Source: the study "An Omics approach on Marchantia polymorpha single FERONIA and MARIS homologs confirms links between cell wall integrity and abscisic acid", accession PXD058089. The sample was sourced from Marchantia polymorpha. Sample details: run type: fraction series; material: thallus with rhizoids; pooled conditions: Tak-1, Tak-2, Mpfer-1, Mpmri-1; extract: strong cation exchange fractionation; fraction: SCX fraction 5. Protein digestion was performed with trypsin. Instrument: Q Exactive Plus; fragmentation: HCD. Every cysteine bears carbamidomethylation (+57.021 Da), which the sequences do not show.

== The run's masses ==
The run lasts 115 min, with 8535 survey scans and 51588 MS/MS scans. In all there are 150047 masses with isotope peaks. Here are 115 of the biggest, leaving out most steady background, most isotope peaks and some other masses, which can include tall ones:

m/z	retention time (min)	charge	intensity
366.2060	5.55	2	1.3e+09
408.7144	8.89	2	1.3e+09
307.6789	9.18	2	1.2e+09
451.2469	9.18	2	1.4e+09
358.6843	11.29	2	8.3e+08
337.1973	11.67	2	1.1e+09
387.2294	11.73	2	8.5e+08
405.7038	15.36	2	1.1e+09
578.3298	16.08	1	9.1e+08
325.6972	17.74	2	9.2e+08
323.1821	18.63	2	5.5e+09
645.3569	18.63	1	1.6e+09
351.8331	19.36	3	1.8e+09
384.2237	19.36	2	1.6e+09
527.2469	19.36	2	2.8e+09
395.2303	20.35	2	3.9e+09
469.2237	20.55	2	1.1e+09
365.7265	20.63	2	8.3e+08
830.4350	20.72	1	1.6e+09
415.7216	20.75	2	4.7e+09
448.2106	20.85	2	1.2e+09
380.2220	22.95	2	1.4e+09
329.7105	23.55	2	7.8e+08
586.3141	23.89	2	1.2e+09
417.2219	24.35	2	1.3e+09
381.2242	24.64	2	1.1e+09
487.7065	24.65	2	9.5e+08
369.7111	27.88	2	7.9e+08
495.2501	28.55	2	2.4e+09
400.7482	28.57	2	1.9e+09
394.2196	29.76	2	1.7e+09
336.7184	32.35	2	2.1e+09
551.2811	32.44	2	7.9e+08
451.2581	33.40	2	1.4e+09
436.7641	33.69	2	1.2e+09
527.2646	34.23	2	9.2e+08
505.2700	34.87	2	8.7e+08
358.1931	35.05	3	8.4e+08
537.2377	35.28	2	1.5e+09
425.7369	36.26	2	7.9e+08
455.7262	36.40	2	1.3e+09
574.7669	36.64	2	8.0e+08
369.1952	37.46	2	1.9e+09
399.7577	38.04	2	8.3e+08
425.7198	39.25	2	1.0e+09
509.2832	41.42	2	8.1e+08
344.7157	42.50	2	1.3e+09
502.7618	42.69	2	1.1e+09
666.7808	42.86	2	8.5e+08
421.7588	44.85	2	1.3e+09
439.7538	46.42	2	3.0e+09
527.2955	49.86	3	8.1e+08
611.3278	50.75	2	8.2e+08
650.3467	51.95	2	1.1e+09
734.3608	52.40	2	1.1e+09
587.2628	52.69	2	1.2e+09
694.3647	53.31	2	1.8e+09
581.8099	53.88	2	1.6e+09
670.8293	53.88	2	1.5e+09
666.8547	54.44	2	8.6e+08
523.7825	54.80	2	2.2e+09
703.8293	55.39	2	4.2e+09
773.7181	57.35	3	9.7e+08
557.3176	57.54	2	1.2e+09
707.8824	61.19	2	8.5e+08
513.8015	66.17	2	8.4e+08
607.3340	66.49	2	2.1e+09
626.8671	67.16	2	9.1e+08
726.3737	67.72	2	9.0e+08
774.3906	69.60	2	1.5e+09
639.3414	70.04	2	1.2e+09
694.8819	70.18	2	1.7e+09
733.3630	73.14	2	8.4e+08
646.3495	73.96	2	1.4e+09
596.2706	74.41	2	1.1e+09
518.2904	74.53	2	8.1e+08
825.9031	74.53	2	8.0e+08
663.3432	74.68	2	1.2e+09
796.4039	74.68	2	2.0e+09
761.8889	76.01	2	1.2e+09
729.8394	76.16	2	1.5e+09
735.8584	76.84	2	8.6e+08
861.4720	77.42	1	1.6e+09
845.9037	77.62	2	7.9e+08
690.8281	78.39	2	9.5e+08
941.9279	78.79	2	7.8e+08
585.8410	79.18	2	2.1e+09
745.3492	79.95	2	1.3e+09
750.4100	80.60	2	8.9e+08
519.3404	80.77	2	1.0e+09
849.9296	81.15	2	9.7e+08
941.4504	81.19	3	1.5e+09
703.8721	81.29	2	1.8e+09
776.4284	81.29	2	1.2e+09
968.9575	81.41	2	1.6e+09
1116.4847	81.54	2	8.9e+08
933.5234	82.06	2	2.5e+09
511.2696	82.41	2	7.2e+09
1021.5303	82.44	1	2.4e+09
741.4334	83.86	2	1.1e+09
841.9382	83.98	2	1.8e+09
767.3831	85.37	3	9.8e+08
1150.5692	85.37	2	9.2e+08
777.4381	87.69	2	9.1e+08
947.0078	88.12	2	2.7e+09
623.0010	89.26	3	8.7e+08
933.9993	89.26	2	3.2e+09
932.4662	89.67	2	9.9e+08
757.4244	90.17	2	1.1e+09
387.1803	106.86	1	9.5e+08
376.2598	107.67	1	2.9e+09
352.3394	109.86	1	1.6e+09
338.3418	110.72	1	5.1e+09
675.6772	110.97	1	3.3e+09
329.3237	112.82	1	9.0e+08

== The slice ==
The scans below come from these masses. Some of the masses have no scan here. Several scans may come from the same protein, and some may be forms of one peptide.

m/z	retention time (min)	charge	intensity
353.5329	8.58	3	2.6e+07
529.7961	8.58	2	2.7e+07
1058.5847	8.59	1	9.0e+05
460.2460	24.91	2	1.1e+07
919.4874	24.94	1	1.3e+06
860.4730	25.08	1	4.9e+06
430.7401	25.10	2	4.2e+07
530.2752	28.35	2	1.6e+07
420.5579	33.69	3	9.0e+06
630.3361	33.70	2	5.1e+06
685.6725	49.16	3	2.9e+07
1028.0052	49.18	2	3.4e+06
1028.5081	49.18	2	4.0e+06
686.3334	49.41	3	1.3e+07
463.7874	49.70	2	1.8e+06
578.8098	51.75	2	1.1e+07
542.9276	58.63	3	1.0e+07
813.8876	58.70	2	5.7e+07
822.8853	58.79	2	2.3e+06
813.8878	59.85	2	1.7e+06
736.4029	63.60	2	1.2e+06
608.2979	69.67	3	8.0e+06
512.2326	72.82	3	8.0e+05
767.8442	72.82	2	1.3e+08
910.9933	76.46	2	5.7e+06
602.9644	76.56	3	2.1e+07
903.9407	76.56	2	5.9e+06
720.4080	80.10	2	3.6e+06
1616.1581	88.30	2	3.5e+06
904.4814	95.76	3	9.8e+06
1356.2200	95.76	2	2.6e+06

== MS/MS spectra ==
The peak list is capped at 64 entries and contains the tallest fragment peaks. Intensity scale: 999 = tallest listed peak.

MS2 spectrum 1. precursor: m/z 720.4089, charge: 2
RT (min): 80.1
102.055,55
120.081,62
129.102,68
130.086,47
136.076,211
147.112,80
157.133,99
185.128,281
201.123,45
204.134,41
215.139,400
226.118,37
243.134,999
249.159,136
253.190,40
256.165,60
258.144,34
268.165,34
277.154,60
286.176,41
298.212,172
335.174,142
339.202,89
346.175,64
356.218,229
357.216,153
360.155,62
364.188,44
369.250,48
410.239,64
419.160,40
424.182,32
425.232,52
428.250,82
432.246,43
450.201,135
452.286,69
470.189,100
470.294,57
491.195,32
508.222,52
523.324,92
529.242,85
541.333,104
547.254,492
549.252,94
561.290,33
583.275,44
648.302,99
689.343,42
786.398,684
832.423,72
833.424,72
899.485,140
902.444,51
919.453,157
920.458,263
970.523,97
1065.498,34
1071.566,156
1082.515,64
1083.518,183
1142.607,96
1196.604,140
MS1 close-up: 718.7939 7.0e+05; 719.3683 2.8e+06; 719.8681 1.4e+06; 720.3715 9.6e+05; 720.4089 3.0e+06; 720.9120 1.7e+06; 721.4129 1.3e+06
Annotated peaks:
147.11 → y1+ +K
204.13 → y2+ +G
432.25 → y4+ +DI
561.29 → y5+ +E
689.34 → y7+ +GA
786.40 → y8+ +P
899.49 → y9+ +L
970.52 → y10+ +A
1071.57 → y11+ +T
1142.61 → y12+ +A
185.13 → b2+ +IA
298.21 → b3+ +L
369.25 → b4+ +A
470.29 → b5+ +T
541.33 → b6+ +A
129.10 → y1-H2O+
130.09 → y1-NH3+
452.29 → b5-H2O+
523.32 → b6-H2O+
157.13 → a2+
226.12 → int(PGA)
256.17 → int(ALA)
268.17 → int(LPG)
286.18 → int(LAT)
339.20 → int(ALPG)
470.19 → int(PGAED)
583.28 → int(PGAEDI)
102.06 → immonium E
Putative peptide: IALATALPGAEDIGK - 99%
Protein: Uncharacterized protein (AXG93_1660s1560, A0A176VRT1)

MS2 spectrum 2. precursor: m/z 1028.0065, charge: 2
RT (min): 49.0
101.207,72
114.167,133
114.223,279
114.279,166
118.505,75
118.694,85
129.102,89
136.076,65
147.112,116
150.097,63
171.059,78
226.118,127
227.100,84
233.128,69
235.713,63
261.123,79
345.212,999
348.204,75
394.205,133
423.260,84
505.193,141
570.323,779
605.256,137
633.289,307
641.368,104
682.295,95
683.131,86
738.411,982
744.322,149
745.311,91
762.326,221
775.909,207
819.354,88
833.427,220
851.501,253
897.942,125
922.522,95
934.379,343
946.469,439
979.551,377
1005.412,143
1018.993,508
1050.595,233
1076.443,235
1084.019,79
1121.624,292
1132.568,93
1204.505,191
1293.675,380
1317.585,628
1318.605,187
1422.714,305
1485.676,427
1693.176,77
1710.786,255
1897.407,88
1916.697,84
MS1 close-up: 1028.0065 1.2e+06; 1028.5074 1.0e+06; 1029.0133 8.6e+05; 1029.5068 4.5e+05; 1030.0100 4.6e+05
Annotated peaks:
147.11 → y1+ +K
345.21 → y3+ +PT
570.32 → y5+ +PQ
641.37 → y6+ +A
738.41 → y7+ +P
851.50 → y8+ +L
922.52 → y9+ +A
979.55 → y10+ +G
1050.60 → y11+ +A
1121.62 → y12+ +A
1293.68 → y14+ +GD
1422.71 → y15+ +E
775.91 → y16++ +K
833.43 → y17++ +D
897.94 → y18++ +E
946.47 → y19++ +P
261.12 → b2+ +YP
505.19 → b4+ +ED
633.29 → b5+ +K
762.33 → b6+ +E
819.35 → b7+ +G
934.38 → b8+ +D
1005.41 → b9+ +A
1076.44 → b10+ +A
1204.51 → b12+ +GA
1317.59 → b13+ +L
1485.68 → b15+ +PA
1710.79 → b17+ +PQ
129.10 → y1-H2O+
744.32 → b6-H2O+
745.31 → b6-NH3+
233.13 → a2+
1018.99 → p-H2O++
226.12 → int(PQ)
227.10 → int(PE)
394.21 → int(PAPQ)
136.08 → immonium Y
Putative peptide: YPEDKEGDAAGALPAPQPTK - 99%
Protein: UspA domain-containing protein (AXG93_2584s1430, A0A176VGL5)

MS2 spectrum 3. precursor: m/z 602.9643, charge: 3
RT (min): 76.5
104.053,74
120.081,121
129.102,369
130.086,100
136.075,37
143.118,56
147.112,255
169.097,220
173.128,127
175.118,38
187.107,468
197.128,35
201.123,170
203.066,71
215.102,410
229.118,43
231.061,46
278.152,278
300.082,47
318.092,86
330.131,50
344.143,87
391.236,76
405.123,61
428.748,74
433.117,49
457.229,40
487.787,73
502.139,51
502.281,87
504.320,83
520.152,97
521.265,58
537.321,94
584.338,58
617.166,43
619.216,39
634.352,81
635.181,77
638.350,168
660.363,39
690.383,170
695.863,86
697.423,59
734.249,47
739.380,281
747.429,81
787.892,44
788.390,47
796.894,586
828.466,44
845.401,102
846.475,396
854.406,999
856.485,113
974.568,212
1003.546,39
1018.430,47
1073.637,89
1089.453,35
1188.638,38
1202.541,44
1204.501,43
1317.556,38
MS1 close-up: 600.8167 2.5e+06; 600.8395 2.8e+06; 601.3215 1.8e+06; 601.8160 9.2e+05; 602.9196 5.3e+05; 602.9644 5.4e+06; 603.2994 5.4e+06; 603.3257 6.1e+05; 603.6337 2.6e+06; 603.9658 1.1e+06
Annotated peaks:
147.11 → y1+ +K
278.15 → y2+ +M
391.24 → y3+ +L
504.32 → y4+ +L
690.38 → y6+ +GE
846.48 → y8+ +GV
974.57 → y9+ +K
487.79 → y9++
1073.64 → y10+ +V
537.32 → y10++
638.35 → y12++ +SD
695.86 → y13++ +D
739.38 → y14++ +S
796.89 → y15++ +D
854.41 → y16++ +D
215.10 → b2+ +VD
330.13 → b3+ +D
619.22 → b6+ +SDS
734.25 → b7+ +D
1018.43 → b10+ +VKG
129.10 → y1-H2O+
130.09 → y1-NH3+
828.47 → y8-H2O+
787.89 → y15-H2O++
845.40 → y16-H2O++
187.11 → a2+
203.07 → int(DS)
231.06 → int(DD)
300.08 → int(DDS-H2O)
318.09 → int(DDS)
405.12 → int(DSDS)
433.12 → int(DDSD)
104.05 → immonium M
788.39 → y15-H2O++ iso1
Putative peptide: VDDSDSDVKGVGELLMK - 99%
Protein: Uncharacterized protein (Mp_1g07850, A0AAF6AMQ8)

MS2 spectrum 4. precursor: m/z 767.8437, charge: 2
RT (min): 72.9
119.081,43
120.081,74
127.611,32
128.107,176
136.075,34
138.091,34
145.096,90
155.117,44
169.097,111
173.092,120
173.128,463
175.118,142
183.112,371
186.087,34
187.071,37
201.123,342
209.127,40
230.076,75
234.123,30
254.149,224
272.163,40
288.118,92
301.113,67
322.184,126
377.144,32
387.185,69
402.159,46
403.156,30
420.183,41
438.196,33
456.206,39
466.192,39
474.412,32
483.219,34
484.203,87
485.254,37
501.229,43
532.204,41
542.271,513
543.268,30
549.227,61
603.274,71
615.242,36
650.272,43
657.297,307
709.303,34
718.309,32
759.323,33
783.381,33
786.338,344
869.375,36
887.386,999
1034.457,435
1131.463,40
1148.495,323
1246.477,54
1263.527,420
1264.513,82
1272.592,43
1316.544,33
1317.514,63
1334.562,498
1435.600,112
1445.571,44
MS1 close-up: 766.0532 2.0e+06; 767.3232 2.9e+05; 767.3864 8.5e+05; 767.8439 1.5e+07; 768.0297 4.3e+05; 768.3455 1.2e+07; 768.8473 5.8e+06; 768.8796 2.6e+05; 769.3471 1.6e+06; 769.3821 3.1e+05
Annotated peaks:
175.12 → y1+ +R
322.18 → y2+ +F
485.25 → y3+ +Y
542.27 → y4+ +G
657.30 → y5+ +D
786.34 → y6+ +E
887.39 → y7+ +T
1034.46 → y8+ +F
1148.50 → y9+ +N
1263.53 → y10+ +D
1334.56 → y11+ +A
1435.60 → y12+ +T
718.31 → y12++
201.12 → b2+ +VT
272.16 → b3+ +A
387.19 → b4+ +D
501.23 → b5+ +N
869.38 → y7-H2O+
1131.46 → y9-NH3+
1316.54 → y11-H2O+
709.30 → y12-H2O++
183.11 → b2-H2O+
254.15 → b3-H2O+
483.22 → b5-H2O+
484.20 → b5-NH3+
173.13 → a2+
759.32 → p-NH3++
145.10 → int(TA-CO)
173.09 → int(TA)
187.07 → int(AD)
230.08 → int(DN)
288.12 → int(TAD)
301.11 → int(ADN)
377.14 → int(DNF)
402.16 → int(TADN)
120.08 → immonium F
136.08 → immonium Y
Putative peptide: VTADNFTEDGYFR - 99%
Protein: Uncharacterized protein (Mp_1g07850, A0AAF6AMQ8)

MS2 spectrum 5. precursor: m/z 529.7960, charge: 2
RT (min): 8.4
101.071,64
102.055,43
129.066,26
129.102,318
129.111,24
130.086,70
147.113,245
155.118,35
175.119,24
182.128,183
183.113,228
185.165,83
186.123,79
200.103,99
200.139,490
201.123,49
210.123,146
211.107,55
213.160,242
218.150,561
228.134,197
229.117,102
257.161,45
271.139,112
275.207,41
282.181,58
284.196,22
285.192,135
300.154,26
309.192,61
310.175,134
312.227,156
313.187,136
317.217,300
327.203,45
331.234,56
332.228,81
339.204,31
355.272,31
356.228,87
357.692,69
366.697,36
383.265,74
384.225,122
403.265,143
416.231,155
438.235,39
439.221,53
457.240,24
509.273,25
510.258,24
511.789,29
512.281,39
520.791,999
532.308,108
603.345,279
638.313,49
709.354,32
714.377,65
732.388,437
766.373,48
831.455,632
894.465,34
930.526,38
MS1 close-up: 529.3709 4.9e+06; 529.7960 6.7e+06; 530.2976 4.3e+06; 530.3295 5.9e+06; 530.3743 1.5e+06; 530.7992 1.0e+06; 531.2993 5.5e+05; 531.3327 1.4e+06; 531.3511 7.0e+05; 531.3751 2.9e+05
Annotated peaks:
147.11 → y1+ +K
275.21 → y2+ +K
332.23 → y3+ +G
403.27 → y4+ +A
532.31 → y5+ +E
603.35 → y6+ +A
732.39 → y7+ +E
366.70 → y7++
831.46 → y8+ +V
416.23 → y8++
930.53 → y9+ +V
228.13 → b2+ +QV
327.20 → b3+ +V
129.10 → y1-H2O+
130.09 → y1-NH3+
714.38 → y7-H2O+
357.69 → y7-H2O++
210.12 → b2-H2O+
211.11 → b2-NH3+
309.19 → b3-H2O+
310.18 → b3-NH3+
438.24 → b4-H2O+
439.22 → b4-NH3+
509.27 → b5-H2O+
510.26 → b5-NH3+
638.31 → b6-H2O+
709.35 → b7-H2O+
766.37 → b8-H2O+
894.47 → b9-H2O+
101.07 → a1+
200.14 → a2+
520.79 → p-H2O++
129.07 → int(AG)
186.12 → int(GK)
201.12 → int(VE-CO)
229.12 → int(VE)
257.16 → int(AGK)
300.15 → int(VEA)
102.06 → immonium E
Putative peptide: QVVEAEAGKK - 99%
Protein: Uncharacterized protein (Mp_1g07850, A0AAF6AMQ8)

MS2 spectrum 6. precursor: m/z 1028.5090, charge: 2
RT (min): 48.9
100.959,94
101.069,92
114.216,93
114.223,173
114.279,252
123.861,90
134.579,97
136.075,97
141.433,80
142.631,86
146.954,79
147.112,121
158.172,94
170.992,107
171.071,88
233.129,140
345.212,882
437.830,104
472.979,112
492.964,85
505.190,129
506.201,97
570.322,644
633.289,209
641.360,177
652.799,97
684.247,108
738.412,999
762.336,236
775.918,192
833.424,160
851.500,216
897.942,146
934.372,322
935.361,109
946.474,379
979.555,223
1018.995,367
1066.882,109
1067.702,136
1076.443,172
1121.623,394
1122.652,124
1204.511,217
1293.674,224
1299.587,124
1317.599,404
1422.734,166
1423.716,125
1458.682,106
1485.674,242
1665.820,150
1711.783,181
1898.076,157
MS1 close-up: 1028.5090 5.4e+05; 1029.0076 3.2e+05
Annotated peaks:
147.11 → y1+ +K
345.21 → y3+ +PT
570.32 → y5+ +PQ
641.36 → y6+ +A
738.41 → y7+ +P
851.50 → y8+ +L
979.56 → y10+ +GA
1121.62 → y12+ +AA
1293.67 → y14+ +GD
1422.73 → y15+ +E
775.92 → y16++ +K
1665.82 → y17+ +D
833.42 → y17++
897.94 → y18++ +E
946.47 → y19++ +P
505.19 → b4+
633.29 → b5+ +K
762.34 → b6+ +E
934.37 → b8+ +GD
1076.44 → b10+ +AA
1204.51 → b12+ +GA
1317.60 → b13+ +L
1485.67 → b15+ +PA
1299.59 → b13-H2O+
233.13 → a2+
1019.00 → p-H2O++
101.07 → immonium Q
136.08 → immonium Y
Putative peptide: YPEDKEGDAAGALPAPQPTK isolated at M+1 - 99%
Protein: UspA domain-containing protein (AXG93_2584s1430, A0A176VGL5)

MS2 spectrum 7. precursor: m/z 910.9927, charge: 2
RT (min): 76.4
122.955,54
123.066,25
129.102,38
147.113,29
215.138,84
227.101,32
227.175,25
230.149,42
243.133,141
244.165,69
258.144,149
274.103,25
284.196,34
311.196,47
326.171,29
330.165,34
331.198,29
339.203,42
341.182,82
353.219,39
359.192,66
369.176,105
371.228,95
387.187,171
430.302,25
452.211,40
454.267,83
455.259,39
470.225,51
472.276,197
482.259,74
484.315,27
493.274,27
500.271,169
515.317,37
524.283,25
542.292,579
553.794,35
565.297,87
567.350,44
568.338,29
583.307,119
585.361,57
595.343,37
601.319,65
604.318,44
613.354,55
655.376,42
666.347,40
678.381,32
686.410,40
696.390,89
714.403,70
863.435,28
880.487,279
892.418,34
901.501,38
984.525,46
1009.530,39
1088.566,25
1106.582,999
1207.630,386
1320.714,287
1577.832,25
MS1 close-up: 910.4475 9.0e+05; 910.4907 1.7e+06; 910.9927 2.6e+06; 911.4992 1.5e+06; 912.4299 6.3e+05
Annotated peaks:
147.11 → y1+ +K
244.17 → y2+ +P
331.20 → y3+ +S
542.29 → y5+ +PN
655.38 → y6+ +I
880.49 → y8+ +PQ
1009.53 → y9+ +E
1106.58 → y10+ +P
553.79 → y10++
1207.63 → y11+ +T
604.32 → y11++
1320.71 → y12+ +L
243.13 → b2+ +LE
330.17 → b3+ +S
387.19 → b4+ +G
500.27 → b5+ +I
613.35 → b6+ +L
714.40 → b7+ +T
129.10 → y1-H2O+
524.28 → y5-H2O+
1088.57 → y10-H2O+
369.18 → b4-H2O+
482.26 → b5-H2O+
595.34 → b6-H2O+
696.39 → b7-H2O+
215.14 → a2+
359.19 → a4+
472.28 → a5+
585.36 → a6+
686.41 → a7+
227.10 → int(PE)
227.18 → int(IL)
258.14 → int(SGI)
274.10 → int(ESG)
284.20 → int(GIL)
339.20 → int(PQI)
371.23 → int(SGIL)
452.21 → int(PEPQ)
565.30 → int(PEPQI)
Putative peptide: LESGILTPEPQIPNSPK isolated at M+1 - 99%
Protein: UspA domain-containing protein (AXG93_2584s1430, A0A176VGL5)

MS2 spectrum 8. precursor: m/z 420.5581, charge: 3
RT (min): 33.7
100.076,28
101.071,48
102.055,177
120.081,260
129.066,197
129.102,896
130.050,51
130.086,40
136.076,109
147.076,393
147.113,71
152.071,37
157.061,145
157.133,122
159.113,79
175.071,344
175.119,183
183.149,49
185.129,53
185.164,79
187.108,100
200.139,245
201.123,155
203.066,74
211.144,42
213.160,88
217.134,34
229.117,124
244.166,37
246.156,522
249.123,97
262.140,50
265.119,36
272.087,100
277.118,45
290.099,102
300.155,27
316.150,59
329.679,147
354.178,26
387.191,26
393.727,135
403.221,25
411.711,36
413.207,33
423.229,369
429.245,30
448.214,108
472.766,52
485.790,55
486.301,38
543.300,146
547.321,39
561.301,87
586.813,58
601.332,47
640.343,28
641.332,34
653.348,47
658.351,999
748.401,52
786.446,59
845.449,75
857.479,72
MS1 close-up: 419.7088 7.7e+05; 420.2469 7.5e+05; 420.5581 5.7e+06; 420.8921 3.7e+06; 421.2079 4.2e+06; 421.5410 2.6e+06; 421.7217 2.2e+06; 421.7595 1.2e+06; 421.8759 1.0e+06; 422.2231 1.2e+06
Annotated peaks:
175.12 → y1+ +R
246.16 → y2+ +A
448.21 → y4+ +SD
561.30 → y5+ +L
658.35 → y6+ +P
329.68 → y6++
786.45 → y7+ +K
393.73 → y7++
857.48 → y8+ +A
429.25 → y8++
485.79 → y9++ +L
543.30 → y10++ +D
586.81 → y11++ +S
175.07 → b2+ +SS
290.10 → b3+ +D
640.34 → y6-H2O+
157.06 → b2-H2O+
272.09 → b3-H2O+
147.08 → a2+
157.13 → int(LA-CO)
183.15 → int(PL-CO)
185.13 → int(LA)
200.14 → int(AK)
201.12 → int(LS)
211.14 → int(PL)
229.12 → int(DL)
300.16 → int(DLA)
316.15 → int(SDL)
Putative peptide: SSDLAKPLSDAR - 99%
Protein: UspA domain-containing protein (AXG93_2584s1430, A0A176VGL5)
Another precursor seems to contribute: DSDVPFDKNPK (3+), giving y1+ 147.11, b2+ 203.07, y2+ 244.17, y4+ 486.30, y5+ 601.33, y6+ 748.40, y7+ 845.45

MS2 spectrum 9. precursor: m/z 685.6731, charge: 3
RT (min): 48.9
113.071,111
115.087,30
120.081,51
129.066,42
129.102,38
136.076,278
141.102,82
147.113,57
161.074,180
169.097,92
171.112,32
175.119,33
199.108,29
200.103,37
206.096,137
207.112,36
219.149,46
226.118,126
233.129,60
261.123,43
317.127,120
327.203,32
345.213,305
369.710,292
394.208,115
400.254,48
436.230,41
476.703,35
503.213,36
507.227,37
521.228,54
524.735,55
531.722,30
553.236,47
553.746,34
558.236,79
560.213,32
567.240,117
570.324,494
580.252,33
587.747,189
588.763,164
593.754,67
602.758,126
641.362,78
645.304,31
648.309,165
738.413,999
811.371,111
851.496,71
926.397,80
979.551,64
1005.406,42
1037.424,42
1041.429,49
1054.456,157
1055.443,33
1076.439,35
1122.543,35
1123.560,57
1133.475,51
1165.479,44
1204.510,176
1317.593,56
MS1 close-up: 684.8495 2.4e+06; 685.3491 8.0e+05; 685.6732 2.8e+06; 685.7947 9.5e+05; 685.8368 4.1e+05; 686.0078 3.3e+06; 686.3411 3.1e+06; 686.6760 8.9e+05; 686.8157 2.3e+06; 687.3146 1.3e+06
Same neutral mass as scan 2, in a different charge state and at about the same time. The peaks in common include that scan's b13+, y1+, y3+, y5+, y6+, y7+, y8+ and y10+.
Annotated peaks:
147.11 → y1+ +K
345.21 → y3+ +PT
570.32 → y5+ +PQ
641.36 → y6+ +A
738.41 → y7+ +P
369.71 → y7++
851.50 → y8+ +L
979.55 → y10+ +GA
261.12 → b2+ +YP
1005.41 → b9+
503.21 → b9++
1133.48 → b11+ +AG
567.24 → b11++
1204.51 → b12+ +A
602.76 → b12++
1317.59 → b13+ +L
129.10 → y1-H2O+
327.20 → y3-H2O+
558.24 → b11-H2O++
593.75 → b12-H2O++
233.13 → a2+
129.07 → int(AG)
141.10 → int(PA-CO)
169.10 → int(PA)
171.11 → int(PT-CO)
199.11 → int(PT)
200.10 → int(AAG)
226.12 → int(PQ)
394.21 → int(PAPQ)
136.08 → immonium Y
Putative peptide: YPEDKEGDAAGALPAPQPTK - 99%
Protein: UspA domain-containing protein (AXG93_2584s1430, A0A176VGL5)

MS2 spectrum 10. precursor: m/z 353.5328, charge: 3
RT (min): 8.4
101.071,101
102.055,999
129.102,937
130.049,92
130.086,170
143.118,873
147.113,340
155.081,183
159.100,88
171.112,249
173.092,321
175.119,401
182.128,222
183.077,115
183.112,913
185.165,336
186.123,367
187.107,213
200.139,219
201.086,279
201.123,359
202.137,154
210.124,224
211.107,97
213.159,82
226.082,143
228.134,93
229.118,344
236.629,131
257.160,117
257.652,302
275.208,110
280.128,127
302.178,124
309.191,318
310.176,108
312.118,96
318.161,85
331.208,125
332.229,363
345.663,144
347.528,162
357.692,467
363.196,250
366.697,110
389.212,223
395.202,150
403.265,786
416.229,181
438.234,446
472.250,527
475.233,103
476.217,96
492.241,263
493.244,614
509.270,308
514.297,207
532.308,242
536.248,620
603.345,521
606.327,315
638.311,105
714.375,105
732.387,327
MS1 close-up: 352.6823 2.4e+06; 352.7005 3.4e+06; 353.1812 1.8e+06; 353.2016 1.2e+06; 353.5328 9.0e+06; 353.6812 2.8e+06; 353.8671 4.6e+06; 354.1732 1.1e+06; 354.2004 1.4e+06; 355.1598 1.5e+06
Same neutral mass as scan 5, at another charge and at about the same time. The peaks in common include scan 5's y2+, y3+, y4+, y5+, y6+, y7+, y7++ and y8++.
Annotated peaks:
147.11 → y1+ +K
275.21 → y2+ +K
332.23 → y3+ +G
403.27 → y4+ +A
202.14 → y4++
532.31 → y5+ +E
603.35 → y6+ +A
302.18 → y6++
732.39 → y7+ +E
366.70 → y7++
416.23 → y8++ +V
228.13 → b2+ +QV
129.10 → y1-H2O+
130.09 → y1-NH3+
514.30 → y5-H2O+
257.65 → y5-H2O++
714.38 → y7-H2O+
357.69 → y7-H2O++
210.12 → b2-H2O+
211.11 → b2-NH3+
309.19 → b3-H2O+
310.18 → b3-NH3+
438.23 → b4-H2O+
509.27 → b5-H2O+
638.31 → b6-H2O+
101.07 → a1+
200.14 → a2+
347.53 → p-H2O+++
257.16 → int(AGK)
102.06 → immonium E
Putative peptide: QVVEAEAGKK - 99%
Protein: Uncharacterized protein (Mp_1g07850, A0AAF6AMQ8)

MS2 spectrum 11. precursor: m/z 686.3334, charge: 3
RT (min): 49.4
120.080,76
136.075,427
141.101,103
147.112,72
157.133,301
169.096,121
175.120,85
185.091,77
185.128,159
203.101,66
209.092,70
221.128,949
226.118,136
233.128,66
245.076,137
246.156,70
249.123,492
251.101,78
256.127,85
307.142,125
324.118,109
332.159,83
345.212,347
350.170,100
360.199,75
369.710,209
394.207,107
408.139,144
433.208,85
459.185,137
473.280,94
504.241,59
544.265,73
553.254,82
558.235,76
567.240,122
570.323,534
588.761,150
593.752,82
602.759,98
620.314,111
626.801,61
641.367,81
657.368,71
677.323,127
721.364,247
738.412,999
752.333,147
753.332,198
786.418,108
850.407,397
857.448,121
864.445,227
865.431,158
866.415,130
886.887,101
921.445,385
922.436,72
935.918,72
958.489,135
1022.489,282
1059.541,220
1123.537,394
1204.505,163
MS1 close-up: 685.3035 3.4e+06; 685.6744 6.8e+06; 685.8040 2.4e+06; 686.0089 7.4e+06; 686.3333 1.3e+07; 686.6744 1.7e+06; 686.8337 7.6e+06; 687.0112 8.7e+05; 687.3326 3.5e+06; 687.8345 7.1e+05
Annotated peaks:
147.11 → y1+ +K
345.21 → y3+ +PT
570.32 → y5+ +PQ
738.41 → y7+ +PA
369.71 → y7++
567.24 → b11++
1204.51 → b12+ +A
602.76 → b12++
558.24 → b11-H2O++
593.75 → b12-H2O++
233.13 → a2+
394.21 → int(PAPQ)
136.08 → immonium Y
Putative peptide: YPEDKEGDAAGALPAPQPTK isolated at M+2 - 80%; another sequence or form - 20%
Protein: UspA domain-containing protein (AXG93_2584s1430, A0A176VGL5), if the peptide is right

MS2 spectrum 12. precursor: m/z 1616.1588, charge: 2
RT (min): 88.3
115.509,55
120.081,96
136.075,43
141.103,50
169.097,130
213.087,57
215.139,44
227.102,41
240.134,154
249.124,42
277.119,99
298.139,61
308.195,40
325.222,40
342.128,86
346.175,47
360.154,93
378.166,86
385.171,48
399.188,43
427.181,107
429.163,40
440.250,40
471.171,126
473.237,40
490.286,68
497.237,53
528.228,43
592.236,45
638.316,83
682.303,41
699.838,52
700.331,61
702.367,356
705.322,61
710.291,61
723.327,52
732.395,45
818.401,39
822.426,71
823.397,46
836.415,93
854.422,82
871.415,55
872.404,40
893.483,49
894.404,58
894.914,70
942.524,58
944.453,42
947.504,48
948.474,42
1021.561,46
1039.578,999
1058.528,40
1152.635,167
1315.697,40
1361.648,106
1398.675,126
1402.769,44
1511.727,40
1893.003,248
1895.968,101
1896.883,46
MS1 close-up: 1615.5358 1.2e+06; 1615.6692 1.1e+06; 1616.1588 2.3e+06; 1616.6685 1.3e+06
Annotated peaks: no assignments
Putative peptide: not identified

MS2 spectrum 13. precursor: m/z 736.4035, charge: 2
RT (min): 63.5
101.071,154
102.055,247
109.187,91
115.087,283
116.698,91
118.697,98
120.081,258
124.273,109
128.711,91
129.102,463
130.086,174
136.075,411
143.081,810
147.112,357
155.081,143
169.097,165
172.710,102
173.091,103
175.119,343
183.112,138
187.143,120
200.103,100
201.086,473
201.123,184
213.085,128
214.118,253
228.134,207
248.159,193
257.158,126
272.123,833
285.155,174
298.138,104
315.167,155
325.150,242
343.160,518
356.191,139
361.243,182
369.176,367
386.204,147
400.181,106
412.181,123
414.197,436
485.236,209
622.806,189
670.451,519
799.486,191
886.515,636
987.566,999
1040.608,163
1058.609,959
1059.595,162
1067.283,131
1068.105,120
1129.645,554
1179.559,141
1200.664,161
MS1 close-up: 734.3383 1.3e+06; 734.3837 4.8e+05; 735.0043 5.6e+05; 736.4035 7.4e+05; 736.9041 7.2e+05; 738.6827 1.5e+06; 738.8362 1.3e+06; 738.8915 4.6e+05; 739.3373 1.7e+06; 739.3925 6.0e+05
Annotated peaks:
147.11 → y1+ +K
361.24 → y3+ +TL
670.45 → y6+ +PVL
799.49 → y7+ +E
886.52 → y8+ +S
987.57 → y9+ +T
1058.61 → y10+ +A
1129.65 → y11+ +A
1200.66 → y12+ +A
143.08 → b2+ +AA
272.12 → b3+ +E
343.16 → b4+ +A
414.20 → b5+ +A
485.24 → b6+ +A
129.10 → y1-H2O+
130.09 → y1-NH3+
1040.61 → y10-H2O+
325.15 → b4-H2O+
115.09 → a2+
315.17 → a4+
386.20 → a5+
155.08 → int(AT-H2O)
173.09 → int(AT)
201.09 → int(AE)
214.12 → int(AAA)
102.06 → immonium E
Putative peptide: AAEAAATSEPVLTLK - 99%
Protein: Uncharacterized protein (Mp_1g07850, A0AAF6AMQ8)

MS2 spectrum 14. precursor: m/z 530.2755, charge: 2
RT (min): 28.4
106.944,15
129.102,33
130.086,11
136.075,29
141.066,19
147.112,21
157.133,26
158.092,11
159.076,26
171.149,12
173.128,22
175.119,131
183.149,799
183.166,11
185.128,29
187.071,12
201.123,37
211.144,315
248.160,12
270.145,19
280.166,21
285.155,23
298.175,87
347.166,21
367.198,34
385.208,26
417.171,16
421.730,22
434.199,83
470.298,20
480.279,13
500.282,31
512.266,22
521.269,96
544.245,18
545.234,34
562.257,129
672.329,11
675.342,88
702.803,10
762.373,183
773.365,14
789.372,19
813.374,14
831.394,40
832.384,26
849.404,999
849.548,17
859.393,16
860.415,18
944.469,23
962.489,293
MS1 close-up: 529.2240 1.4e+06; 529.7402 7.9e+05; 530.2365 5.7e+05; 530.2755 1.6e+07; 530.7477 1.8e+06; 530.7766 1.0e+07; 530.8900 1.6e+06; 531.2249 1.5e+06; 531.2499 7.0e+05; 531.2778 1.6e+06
Annotated peaks:
175.12 → y1+ +R
347.17 → y3+ +GD
434.20 → y4+ +S
562.26 → y5+ +Q
675.34 → y6+ +L
762.37 → y7+ +S
849.40 → y8+ +S
962.49 → y9+ +L
211.14 → b2+ +PL
298.18 → b3+ +S
385.21 → b4+ +S
158.09 → y1-NH3+
417.17 → y4-NH3+
544.25 → y5-H2O+
545.23 → y5-NH3+
831.39 → y8-H2O+
832.38 → y8-NH3+
280.17 → b3-H2O+
367.20 → b4-H2O+
480.28 → b5-H2O+
183.15 → a2+
521.27 → p-H2O++
173.13 → int(LS-CO)
201.12 → int(LS)
Putative peptide: PLSSLQSGDR - 99%
Protein: UspA domain-containing protein (AXG93_2584s1430, A0A176VGL5)

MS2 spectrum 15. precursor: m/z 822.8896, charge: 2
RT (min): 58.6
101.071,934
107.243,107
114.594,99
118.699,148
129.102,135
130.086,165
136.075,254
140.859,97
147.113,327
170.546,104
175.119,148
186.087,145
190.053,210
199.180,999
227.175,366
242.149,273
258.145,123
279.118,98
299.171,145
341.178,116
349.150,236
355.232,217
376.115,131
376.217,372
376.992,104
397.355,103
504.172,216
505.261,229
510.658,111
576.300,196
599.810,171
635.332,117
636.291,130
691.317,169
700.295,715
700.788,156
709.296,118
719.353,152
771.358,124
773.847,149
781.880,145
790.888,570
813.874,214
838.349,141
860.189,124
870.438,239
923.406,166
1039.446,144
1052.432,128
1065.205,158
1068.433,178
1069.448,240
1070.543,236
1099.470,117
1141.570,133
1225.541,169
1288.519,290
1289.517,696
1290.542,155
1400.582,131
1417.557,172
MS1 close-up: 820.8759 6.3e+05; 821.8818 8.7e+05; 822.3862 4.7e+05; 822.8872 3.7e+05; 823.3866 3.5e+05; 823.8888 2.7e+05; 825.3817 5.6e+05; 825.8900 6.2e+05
Annotated peaks:
147.11 → y1+ +K
376.22 → y3+ +TQ
505.26 → y4+ +E
576.30 → y5+ +A
691.32 → y6+ +D
838.35 → y7+ +M[Oxidation]
1068.43 → y9+ +ET
1288.52 → y11+ +GY
227.18 → b2+ +LL
355.23 → b3+ +Q
129.10 → y1-H2O+
130.09 → y1-NH3+
258.15 → y2-NH3+
700.30 → y12-NH3++
199.18 → a2+
299.17 → int(LQG)
349.15 → int(QGY)
101.07 → immonium Q
136.08 → immonium Y
1289.52 → y11+ iso1
Putative peptide: LLQGYETM[Oxidation]DAETQK isolated at M+2 - 99%
Protein: Uncharacterized protein (Mp_1g07850, A0AAF6AMQ8)

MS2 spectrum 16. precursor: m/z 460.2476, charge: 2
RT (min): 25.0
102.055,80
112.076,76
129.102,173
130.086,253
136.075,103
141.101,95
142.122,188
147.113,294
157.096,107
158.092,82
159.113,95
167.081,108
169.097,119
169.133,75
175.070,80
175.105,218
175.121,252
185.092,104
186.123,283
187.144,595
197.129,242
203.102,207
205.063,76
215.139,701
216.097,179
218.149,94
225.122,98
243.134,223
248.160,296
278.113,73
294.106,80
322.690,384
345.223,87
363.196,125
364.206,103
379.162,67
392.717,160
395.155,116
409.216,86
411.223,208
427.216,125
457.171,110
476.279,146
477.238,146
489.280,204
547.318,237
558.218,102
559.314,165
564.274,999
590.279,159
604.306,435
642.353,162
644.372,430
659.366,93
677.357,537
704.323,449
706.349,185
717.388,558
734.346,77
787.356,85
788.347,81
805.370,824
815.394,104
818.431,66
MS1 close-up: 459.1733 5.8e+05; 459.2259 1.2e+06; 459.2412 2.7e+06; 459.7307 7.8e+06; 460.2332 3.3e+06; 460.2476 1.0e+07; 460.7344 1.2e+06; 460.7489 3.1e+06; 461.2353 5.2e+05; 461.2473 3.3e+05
Annotated peaks:
175.12 → y1+ +R
489.28 → y4+ +NVT
604.31 → y5+ +D
717.39 → y6+ +I
818.43 → y7+ +T
203.10 → b2+ +TT
158.09 → y1-NH3+
185.09 → b2-H2O+
175.11 → a2+
Putative peptide: TTIDNVTR - 90%
Protein: peptidyl-tRNA hydrolase (AXG93_1478s1010, A0A176VKS0)

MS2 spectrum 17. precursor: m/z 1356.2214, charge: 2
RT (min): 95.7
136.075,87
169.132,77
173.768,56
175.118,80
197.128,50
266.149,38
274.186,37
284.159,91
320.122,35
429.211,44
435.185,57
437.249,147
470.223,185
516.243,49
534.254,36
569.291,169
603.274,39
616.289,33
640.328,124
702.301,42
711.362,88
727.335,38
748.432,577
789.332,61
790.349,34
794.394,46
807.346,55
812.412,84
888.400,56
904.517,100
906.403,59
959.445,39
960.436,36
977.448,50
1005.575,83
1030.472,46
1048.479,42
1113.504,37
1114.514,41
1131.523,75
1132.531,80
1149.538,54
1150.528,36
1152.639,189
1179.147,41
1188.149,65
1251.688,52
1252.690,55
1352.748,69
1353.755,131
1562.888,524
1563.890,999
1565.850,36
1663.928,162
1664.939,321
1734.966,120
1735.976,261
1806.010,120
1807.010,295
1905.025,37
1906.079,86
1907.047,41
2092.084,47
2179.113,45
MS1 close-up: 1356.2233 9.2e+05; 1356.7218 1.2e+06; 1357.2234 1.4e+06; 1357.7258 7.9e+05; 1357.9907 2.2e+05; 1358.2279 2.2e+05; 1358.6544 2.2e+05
Annotated peaks:
175.12 → y1+ +R
274.19 → y2+ +V
437.25 → y3+ +Y
748.43 → y6+ +PTI
904.52 → y8+ +GV
1005.58 → y9+ +T
1152.64 → y10+ +F
1251.69 → y11+ +V
1352.75 → y12+ +T
1562.89 → y14+ +PI
1663.93 → y15+ +T
1734.97 → y16+ +A
1806.01 → y17+ +A
435.19 → b4+
534.25 → b5+ +V
807.35 → b8+ +SGE
906.40 → b9+ +V
977.45 → b10+ +A
1048.48 → b11+ +A
1149.54 → b12+ +T
1179.15 → y23-NH3++
320.12 → b3-H2O+
516.24 → b5-H2O+
603.27 → b6-H2O+
789.33 → b8-H2O+
888.40 → b9-H2O+
959.45 → b10-H2O+
1030.47 → b11-H2O+
1131.52 → b12-H2O+
169.13 → int(PV-CO)
197.13 → int(PV)
266.15 → int(PVS-H2O)
284.16 → int(PVS)
470.22 → int(PVSGE)
569.29 → int(PVSGEV)
136.08 → immonium Y
1132.53 → b12-H2O+ iso1
1252.69 → y11+ iso1
1664.94 → y15+ iso1
Putative peptide: SSYPVSGEVAATPITVFTGVPTIYVR - 99%
Protein: Uncharacterized protein (Mp_1g07850, A0AAF6AMQ8)

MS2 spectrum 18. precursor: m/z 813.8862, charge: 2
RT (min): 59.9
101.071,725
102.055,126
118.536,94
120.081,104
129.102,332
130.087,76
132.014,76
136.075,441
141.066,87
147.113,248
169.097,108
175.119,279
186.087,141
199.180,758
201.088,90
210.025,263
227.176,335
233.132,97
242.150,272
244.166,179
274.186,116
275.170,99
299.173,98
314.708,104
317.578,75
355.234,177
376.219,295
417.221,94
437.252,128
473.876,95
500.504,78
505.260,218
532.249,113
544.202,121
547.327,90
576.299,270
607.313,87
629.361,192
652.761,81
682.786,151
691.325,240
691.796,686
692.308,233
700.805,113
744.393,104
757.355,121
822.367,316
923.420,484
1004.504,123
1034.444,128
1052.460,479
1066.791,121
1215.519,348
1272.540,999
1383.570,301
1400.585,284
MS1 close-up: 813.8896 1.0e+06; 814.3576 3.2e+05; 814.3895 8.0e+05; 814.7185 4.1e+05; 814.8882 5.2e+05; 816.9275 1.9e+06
Annotated peaks:
147.11 → y1+ +K
275.17 → y2+ +Q
376.22 → y3+ +T
505.26 → y4+ +E
576.30 → y5+ +A
691.33 → y6+ +D
822.37 → y7+ +M
923.42 → y8+ +T
1052.46 → y9+ +E
1215.52 → y10+ +Y
1272.54 → y11+ +G
700.81 → y12++ +Q
227.18 → b2+ +LL
355.23 → b3+ +Q
129.10 → y1-H2O+
130.09 → y1-NH3+
1383.57 → y12-NH3+
691.80 → y12-H2O++
1034.44 → b9-NH3+
199.18 → a2+
186.09 → int(QG)
201.09 → int(AE)
242.15 → int(LQ)
299.17 → int(LQG)
101.07 → immonium Q
102.06 → immonium E
136.08 → immonium Y
Putative peptide: LLQGYETMDAETQK - 99%
Protein: Uncharacterized protein (Mp_1g07850, A0AAF6AMQ8)

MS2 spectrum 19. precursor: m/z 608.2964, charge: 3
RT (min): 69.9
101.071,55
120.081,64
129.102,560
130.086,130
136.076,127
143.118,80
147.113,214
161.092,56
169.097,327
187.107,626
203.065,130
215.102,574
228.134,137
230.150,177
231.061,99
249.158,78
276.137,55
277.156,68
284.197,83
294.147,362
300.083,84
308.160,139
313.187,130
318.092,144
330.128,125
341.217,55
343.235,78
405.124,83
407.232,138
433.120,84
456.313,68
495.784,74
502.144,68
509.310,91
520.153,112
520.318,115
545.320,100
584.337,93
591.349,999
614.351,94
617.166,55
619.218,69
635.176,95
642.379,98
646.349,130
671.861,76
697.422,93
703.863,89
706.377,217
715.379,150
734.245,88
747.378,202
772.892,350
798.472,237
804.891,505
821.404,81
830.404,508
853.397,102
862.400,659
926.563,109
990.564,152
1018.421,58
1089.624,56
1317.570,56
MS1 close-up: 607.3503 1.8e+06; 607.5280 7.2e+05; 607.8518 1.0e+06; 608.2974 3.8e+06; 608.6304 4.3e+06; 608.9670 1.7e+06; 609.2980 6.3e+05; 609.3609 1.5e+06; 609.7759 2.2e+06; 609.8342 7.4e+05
Against scan 3, this peptide measures about 16.00 Da heavier. Shared peaks include scan 3's b2+, b3+, b6+, b7+, b10+ and y1+. Shifted by that mass: scan 3's y2+ to 294.15, y3+ to 407.23, y4+ to 520.32, y6+ to 706.38, y9+ to 990.56.
Annotated peaks:
147.11 → y1+ +K
294.15 → y2+ +M[Oxidation]
407.23 → y3+ +L
520.32 → y4+ +L
706.38 → y6+ +GE
990.56 → y9+ +KGV
495.78 → y9++
1089.62 → y10+ +V
545.32 → y10++
646.35 → y12++ +SD
703.86 → y13++ +D
747.38 → y14++ +S
804.89 → y15++ +D
862.40 → y16++ +D
215.10 → b2+ +VD
330.13 → b3+ +D
619.22 → b6+ +SDS
734.25 → b7+ +D
1018.42 → b10+ +VKG
129.10 → y1-H2O+
130.09 → y1-NH3+
230.15 → y2-CH4SO+
276.14 → y2-H2O+
343.24 → y3-CH4SO+
642.38 → y6-CH4SO+
798.47 → y8-CH4SO+
926.56 → y9-CH4SO+
614.35 → y12-CH4SO++
671.86 → y13-CH4SO++
715.38 → y14-CH4SO++
772.89 → y15-CH4SO++
830.40 → y16-CH4SO++
853.40 → y16-H2O++
187.11 → a2+
203.07 → int(DS)
231.06 → int(DD)
300.08 → int(DDS-H2O)
318.09 → int(DDS)
405.12 → int(DSDS)
433.12 → int(DDSD)
Putative peptide: VDDSDSDVKGVGELLM[Oxidation]K - 99%
Protein: Uncharacterized protein (Mp_1g07850, A0AAF6AMQ8)

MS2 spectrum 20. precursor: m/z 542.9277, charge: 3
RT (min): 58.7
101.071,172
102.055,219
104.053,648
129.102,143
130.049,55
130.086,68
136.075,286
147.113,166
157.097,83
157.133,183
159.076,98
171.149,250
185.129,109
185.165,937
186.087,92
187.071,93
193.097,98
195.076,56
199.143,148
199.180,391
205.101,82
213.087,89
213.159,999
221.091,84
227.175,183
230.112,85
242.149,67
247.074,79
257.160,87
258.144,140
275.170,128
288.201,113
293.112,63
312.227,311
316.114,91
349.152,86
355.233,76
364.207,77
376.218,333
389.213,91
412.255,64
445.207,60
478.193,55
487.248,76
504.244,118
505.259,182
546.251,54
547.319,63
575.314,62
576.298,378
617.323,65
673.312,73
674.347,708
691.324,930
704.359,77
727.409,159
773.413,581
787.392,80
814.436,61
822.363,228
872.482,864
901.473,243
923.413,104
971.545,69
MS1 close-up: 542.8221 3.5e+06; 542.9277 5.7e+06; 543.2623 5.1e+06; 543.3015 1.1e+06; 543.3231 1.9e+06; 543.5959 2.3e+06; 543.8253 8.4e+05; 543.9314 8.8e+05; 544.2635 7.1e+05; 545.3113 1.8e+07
Same neutral mass as scan 18, at another charge. Recurring here: that scan's y1+, y2+, y3+, y4+, y5+, y6+, y7+ and y8+.
Annotated peaks:
147.11 → y1+ +K
275.17 → y2+ +Q
376.22 → y3+ +T
505.26 → y4+ +E
576.30 → y5+ +A
691.32 → y6+ +D
822.36 → y7+ +M
923.41 → y8+ +T
227.18 → b2+ +LL
355.23 → b3+ +Q
412.26 → b4+ +G
575.31 → b5+ +Y
704.36 → b6+ +E
129.10 → y1-H2O+
130.09 → y1-NH3+
257.16 → y2-H2O+
258.14 → y2-NH3+
487.25 → y4-H2O+
673.31 → y6-H2O+
787.39 → b7-H2O+
199.18 → a2+
547.32 → a5+
316.11 → int(DAE)
349.15 → int(QGY)
478.19 → int(QGYE)
101.07 → immonium Q
102.06 → immonium E
104.05 → immonium M
136.08 → immonium Y
Putative peptide: LLQGYETMDAETQK - 99%
Protein: Uncharacterized protein (Mp_1g07850, A0AAF6AMQ8)
Another precursor seems to contribute: IVVVGLDNAGK (2+), giving b2+ 213.16, b3+ 312.23, y4+ 389.21, y6+ 617.32, y7+ 674.35, y8+ 773.41, y9+ 872.48, y10+ 971.55

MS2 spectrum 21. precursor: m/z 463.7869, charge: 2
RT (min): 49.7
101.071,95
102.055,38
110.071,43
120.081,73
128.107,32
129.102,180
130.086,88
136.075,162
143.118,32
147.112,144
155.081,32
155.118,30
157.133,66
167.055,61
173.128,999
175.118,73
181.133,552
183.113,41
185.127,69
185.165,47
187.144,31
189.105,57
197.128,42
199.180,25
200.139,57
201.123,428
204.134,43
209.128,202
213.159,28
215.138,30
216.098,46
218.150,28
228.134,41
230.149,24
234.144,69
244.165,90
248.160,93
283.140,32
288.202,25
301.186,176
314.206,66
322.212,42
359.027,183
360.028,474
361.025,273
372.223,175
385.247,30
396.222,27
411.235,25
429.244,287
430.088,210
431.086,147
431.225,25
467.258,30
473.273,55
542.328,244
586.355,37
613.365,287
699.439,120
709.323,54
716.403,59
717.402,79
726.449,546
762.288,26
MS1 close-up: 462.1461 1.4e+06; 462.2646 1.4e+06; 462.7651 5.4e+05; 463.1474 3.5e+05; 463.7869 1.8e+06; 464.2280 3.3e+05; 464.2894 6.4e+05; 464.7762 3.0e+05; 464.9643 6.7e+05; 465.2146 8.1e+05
Annotated peaks:
147.11 → y1+ +K
218.15 → y2+ +A
372.22 → y4+ +PG
429.24 → y5+ +G
542.33 → y6+ +I
613.37 → y7+ +A
726.45 → y8+ +L
201.12 → b2+ +TV
314.21 → b3+ +L
385.25 → b4+ +A
129.10 → y1-H2O+
130.09 → y1-NH3+
200.14 → y2-H2O+
183.11 → b2-H2O+
173.13 → a2+
155.08 → int(GP)
157.13 → int(LA-CO)
185.13 → int(LA)
185.17 → int(VL-CO)
213.16 → int(VL)
283.14 → int(GPGA)
Putative peptide: TVLAIGPGAK - 99%
Protein: peptidyl-tRNA hydrolase (AXG93_1478s1010, A0A176VKS0)

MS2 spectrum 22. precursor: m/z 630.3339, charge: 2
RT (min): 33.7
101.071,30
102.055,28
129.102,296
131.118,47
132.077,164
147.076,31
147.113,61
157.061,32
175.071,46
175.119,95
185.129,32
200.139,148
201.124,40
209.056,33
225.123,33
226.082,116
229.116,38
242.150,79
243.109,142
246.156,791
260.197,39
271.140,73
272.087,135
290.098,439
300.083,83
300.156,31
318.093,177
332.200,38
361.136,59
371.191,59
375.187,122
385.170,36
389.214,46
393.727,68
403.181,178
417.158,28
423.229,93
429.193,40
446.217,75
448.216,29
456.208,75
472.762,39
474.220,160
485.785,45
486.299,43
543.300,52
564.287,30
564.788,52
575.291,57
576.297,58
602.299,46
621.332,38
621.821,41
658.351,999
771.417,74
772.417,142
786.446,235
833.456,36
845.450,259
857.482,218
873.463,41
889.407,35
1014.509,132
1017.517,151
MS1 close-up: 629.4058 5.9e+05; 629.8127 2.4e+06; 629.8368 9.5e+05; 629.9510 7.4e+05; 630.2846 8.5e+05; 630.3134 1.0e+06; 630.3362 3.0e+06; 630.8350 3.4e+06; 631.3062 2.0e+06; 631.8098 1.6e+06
Same neutral mass as scan 8, at another charge and at about the same time. The peaks in common include that scan's y2+, y4+, y6+, y7+, y7++, y8+, y9++ and y10++.
Annotated peaks:
175.12 → y1+ +R
246.16 → y2+ +A
448.22 → y4+ +SD
658.35 → y6+ +PL
786.45 → y7+ +K
393.73 → y7++
857.48 → y8+ +A
485.79 → y9++ +L
543.30 → y10++ +D
175.07 → b2+ +SS
290.10 → b3+ +D
403.18 → b4+ +L
474.22 → b5+ +A
1014.51 → b10+
157.06 → b2-H2O+
272.09 → b3-H2O+
385.17 → b4-H2O+
456.21 → b5-H2O+
147.08 → a2+
375.19 → a4+
621.33 → p-H2O++
621.82 → p-NH3++
185.13 → int(LA)
200.14 → int(AK)
201.12 → int(LS)
229.12 → int(DL)
300.16 → int(DLA)
Putative peptide: SSDLAKPLSDAR - 99%
Protein: UspA domain-containing protein (AXG93_2584s1430, A0A176VGL5)

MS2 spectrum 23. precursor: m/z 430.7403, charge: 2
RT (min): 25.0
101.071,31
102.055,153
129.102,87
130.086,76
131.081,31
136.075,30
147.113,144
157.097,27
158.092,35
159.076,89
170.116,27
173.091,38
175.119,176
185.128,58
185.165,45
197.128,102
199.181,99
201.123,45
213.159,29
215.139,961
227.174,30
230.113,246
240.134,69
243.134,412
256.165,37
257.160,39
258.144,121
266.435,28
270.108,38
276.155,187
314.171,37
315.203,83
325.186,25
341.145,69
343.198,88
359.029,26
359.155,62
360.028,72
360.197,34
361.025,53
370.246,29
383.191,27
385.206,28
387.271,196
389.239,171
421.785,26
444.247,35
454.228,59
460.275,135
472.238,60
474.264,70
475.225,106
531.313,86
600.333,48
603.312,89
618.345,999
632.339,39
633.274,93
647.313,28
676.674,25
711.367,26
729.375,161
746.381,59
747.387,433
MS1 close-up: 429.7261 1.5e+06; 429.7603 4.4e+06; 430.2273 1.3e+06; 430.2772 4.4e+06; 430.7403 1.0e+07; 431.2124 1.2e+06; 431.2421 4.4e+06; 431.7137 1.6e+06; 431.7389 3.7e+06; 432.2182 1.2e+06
Annotated peaks:
147.11 → y1+ +K
276.16 → y2+ +E
389.24 → y3+ +L
460.28 → y4+ +A
531.31 → y5+ +A
618.35 → y6+ +S
747.39 → y7+ +E
243.13 → b2+ +LE
472.24 → b5+ +SAA
129.10 → y1-H2O+
130.09 → y1-NH3+
258.14 → y2-H2O+
600.33 → y6-H2O+
729.38 → y7-H2O+
383.19 → b4-H2O+
454.23 → b5-H2O+
215.14 → a2+
444.25 → a5+
131.08 → int(SA-CO)
159.08 → int(SA)
185.13 → int(AL)
230.11 → int(SAA)
256.17 → int(AAL)
314.17 → int(ALE)
343.20 → int(SAAL)
359.16 → int(ESAA)
385.21 → int(AALE)
102.06 → immonium E
Putative peptide: LESAALEK - 99%
Protein: Uncharacterized protein (Mp_1g07850, A0AAF6AMQ8)

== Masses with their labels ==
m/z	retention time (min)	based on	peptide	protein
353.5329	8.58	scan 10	QVVEAEAGKK	Uncharacterized protein (A0AAF6AMQ8)
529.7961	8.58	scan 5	QVVEAEAGKK	Uncharacterized protein (A0AAF6AMQ8)
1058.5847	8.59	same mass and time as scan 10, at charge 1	QVVEAEAGKK	Uncharacterized protein (A0AAF6AMQ8)
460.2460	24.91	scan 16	TTIDNVTR	peptidyl-tRNA hydrolase (A0A176VKS0)
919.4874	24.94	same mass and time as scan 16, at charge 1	TTIDNVTR	peptidyl-tRNA hydrolase (A0A176VKS0)
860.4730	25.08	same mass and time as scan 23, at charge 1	LESAALEK	Uncharacterized protein (A0AAF6AMQ8)
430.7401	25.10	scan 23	LESAALEK	Uncharacterized protein (A0AAF6AMQ8)
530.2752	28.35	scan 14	PLSSLQSGDR	UspA domain-containing protein (A0A176VGL5)
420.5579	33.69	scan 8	SSDLAKPLSDAR	UspA domain-containing protein (A0A176VGL5)
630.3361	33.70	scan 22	SSDLAKPLSDAR	UspA domain-containing protein (A0A176VGL5)
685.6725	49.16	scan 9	YPEDKEGDAAGALPAPQPTK	UspA domain-containing protein (A0A176VGL5)
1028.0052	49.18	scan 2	YPEDKEGDAAGALPAPQPTK	UspA domain-containing protein (A0A176VGL5)
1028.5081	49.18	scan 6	YPEDKEGDAAGALPAPQPTK isolated at M+1	UspA domain-containing protein (A0A176VGL5)
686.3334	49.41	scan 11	YPEDKEGDAAGALPAPQPTK isolated at M+2 (uncertain)	UspA domain-containing protein (A0A176VGL5), if the peptide is right
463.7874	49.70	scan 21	TVLAIGPGAK	peptidyl-tRNA hydrolase (A0A176VKS0)
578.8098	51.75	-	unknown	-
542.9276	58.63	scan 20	LLQGYETMDAETQK	Uncharacterized protein (A0AAF6AMQ8)
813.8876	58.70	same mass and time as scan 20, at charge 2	LLQGYETMDAETQK	Uncharacterized protein (A0AAF6AMQ8)
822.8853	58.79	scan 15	LLQGYETM[Oxidation]DAETQK isolated at M+2	Uncharacterized protein (A0AAF6AMQ8)
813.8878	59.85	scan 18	LLQGYETMDAETQK	Uncharacterized protein (A0AAF6AMQ8)
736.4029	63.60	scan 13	AAEAAATSEPVLTLK	Uncharacterized protein (A0AAF6AMQ8)
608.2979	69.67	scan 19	VDDSDSDVKGVGELLM[Oxidation]K	Uncharacterized protein (A0AAF6AMQ8)
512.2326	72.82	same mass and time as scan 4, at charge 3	VTADNFTEDGYFR	Uncharacterized protein (A0AAF6AMQ8)
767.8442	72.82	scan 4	VTADNFTEDGYFR	Uncharacterized protein (A0AAF6AMQ8)
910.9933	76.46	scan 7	LESGILTPEPQIPNSPK isolated at M+1	UspA domain-containing protein (A0A176VGL5)
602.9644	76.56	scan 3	VDDSDSDVKGVGELLMK	Uncharacterized protein (A0AAF6AMQ8)
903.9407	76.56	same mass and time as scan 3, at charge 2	VDDSDSDVKGVGELLMK	Uncharacterized protein (A0AAF6AMQ8)
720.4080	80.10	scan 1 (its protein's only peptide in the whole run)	IALATALPGAEDIGK	Uncharacterized protein (A0A176VRT1) (rests on one peptide)
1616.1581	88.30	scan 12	unknown	-
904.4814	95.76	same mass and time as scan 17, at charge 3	SSYPVSGEVAATPITVFTGVPTIYVR	Uncharacterized protein (A0AAF6AMQ8)
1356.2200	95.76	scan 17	SSYPVSGEVAATPITVFTGVPTIYVR	Uncharacterized protein (A0AAF6AMQ8)

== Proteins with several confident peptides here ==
- Scans 2, 6, 7, 8, 9, 14 and 22: 4 peptides of UspA domain-containing protein (AXG93_2584s1430, A0A176VGL5). These scans cover residues 2-11, 86-97, 164-183 and 196-212 of its 253 residues. Scan 11 may belong here too.
- Scans 3, 4, 5, 10, 13, 15, 17, 18, 19, 20 and 23: 7 peptides of Uncharacterized protein (Mp_1g07850, A0AAF6AMQ8). These scans cover residues 73-80, 126-135, 335-374, 446-462, 476-488 and 561-575 of its 622 residues.
- Scans 16 and 21: 2 peptides of peptidyl-tRNA hydrolase (AXG93_1478s1010, A0A176VKS0). These scans cover residues 274-291 of its 296 residues.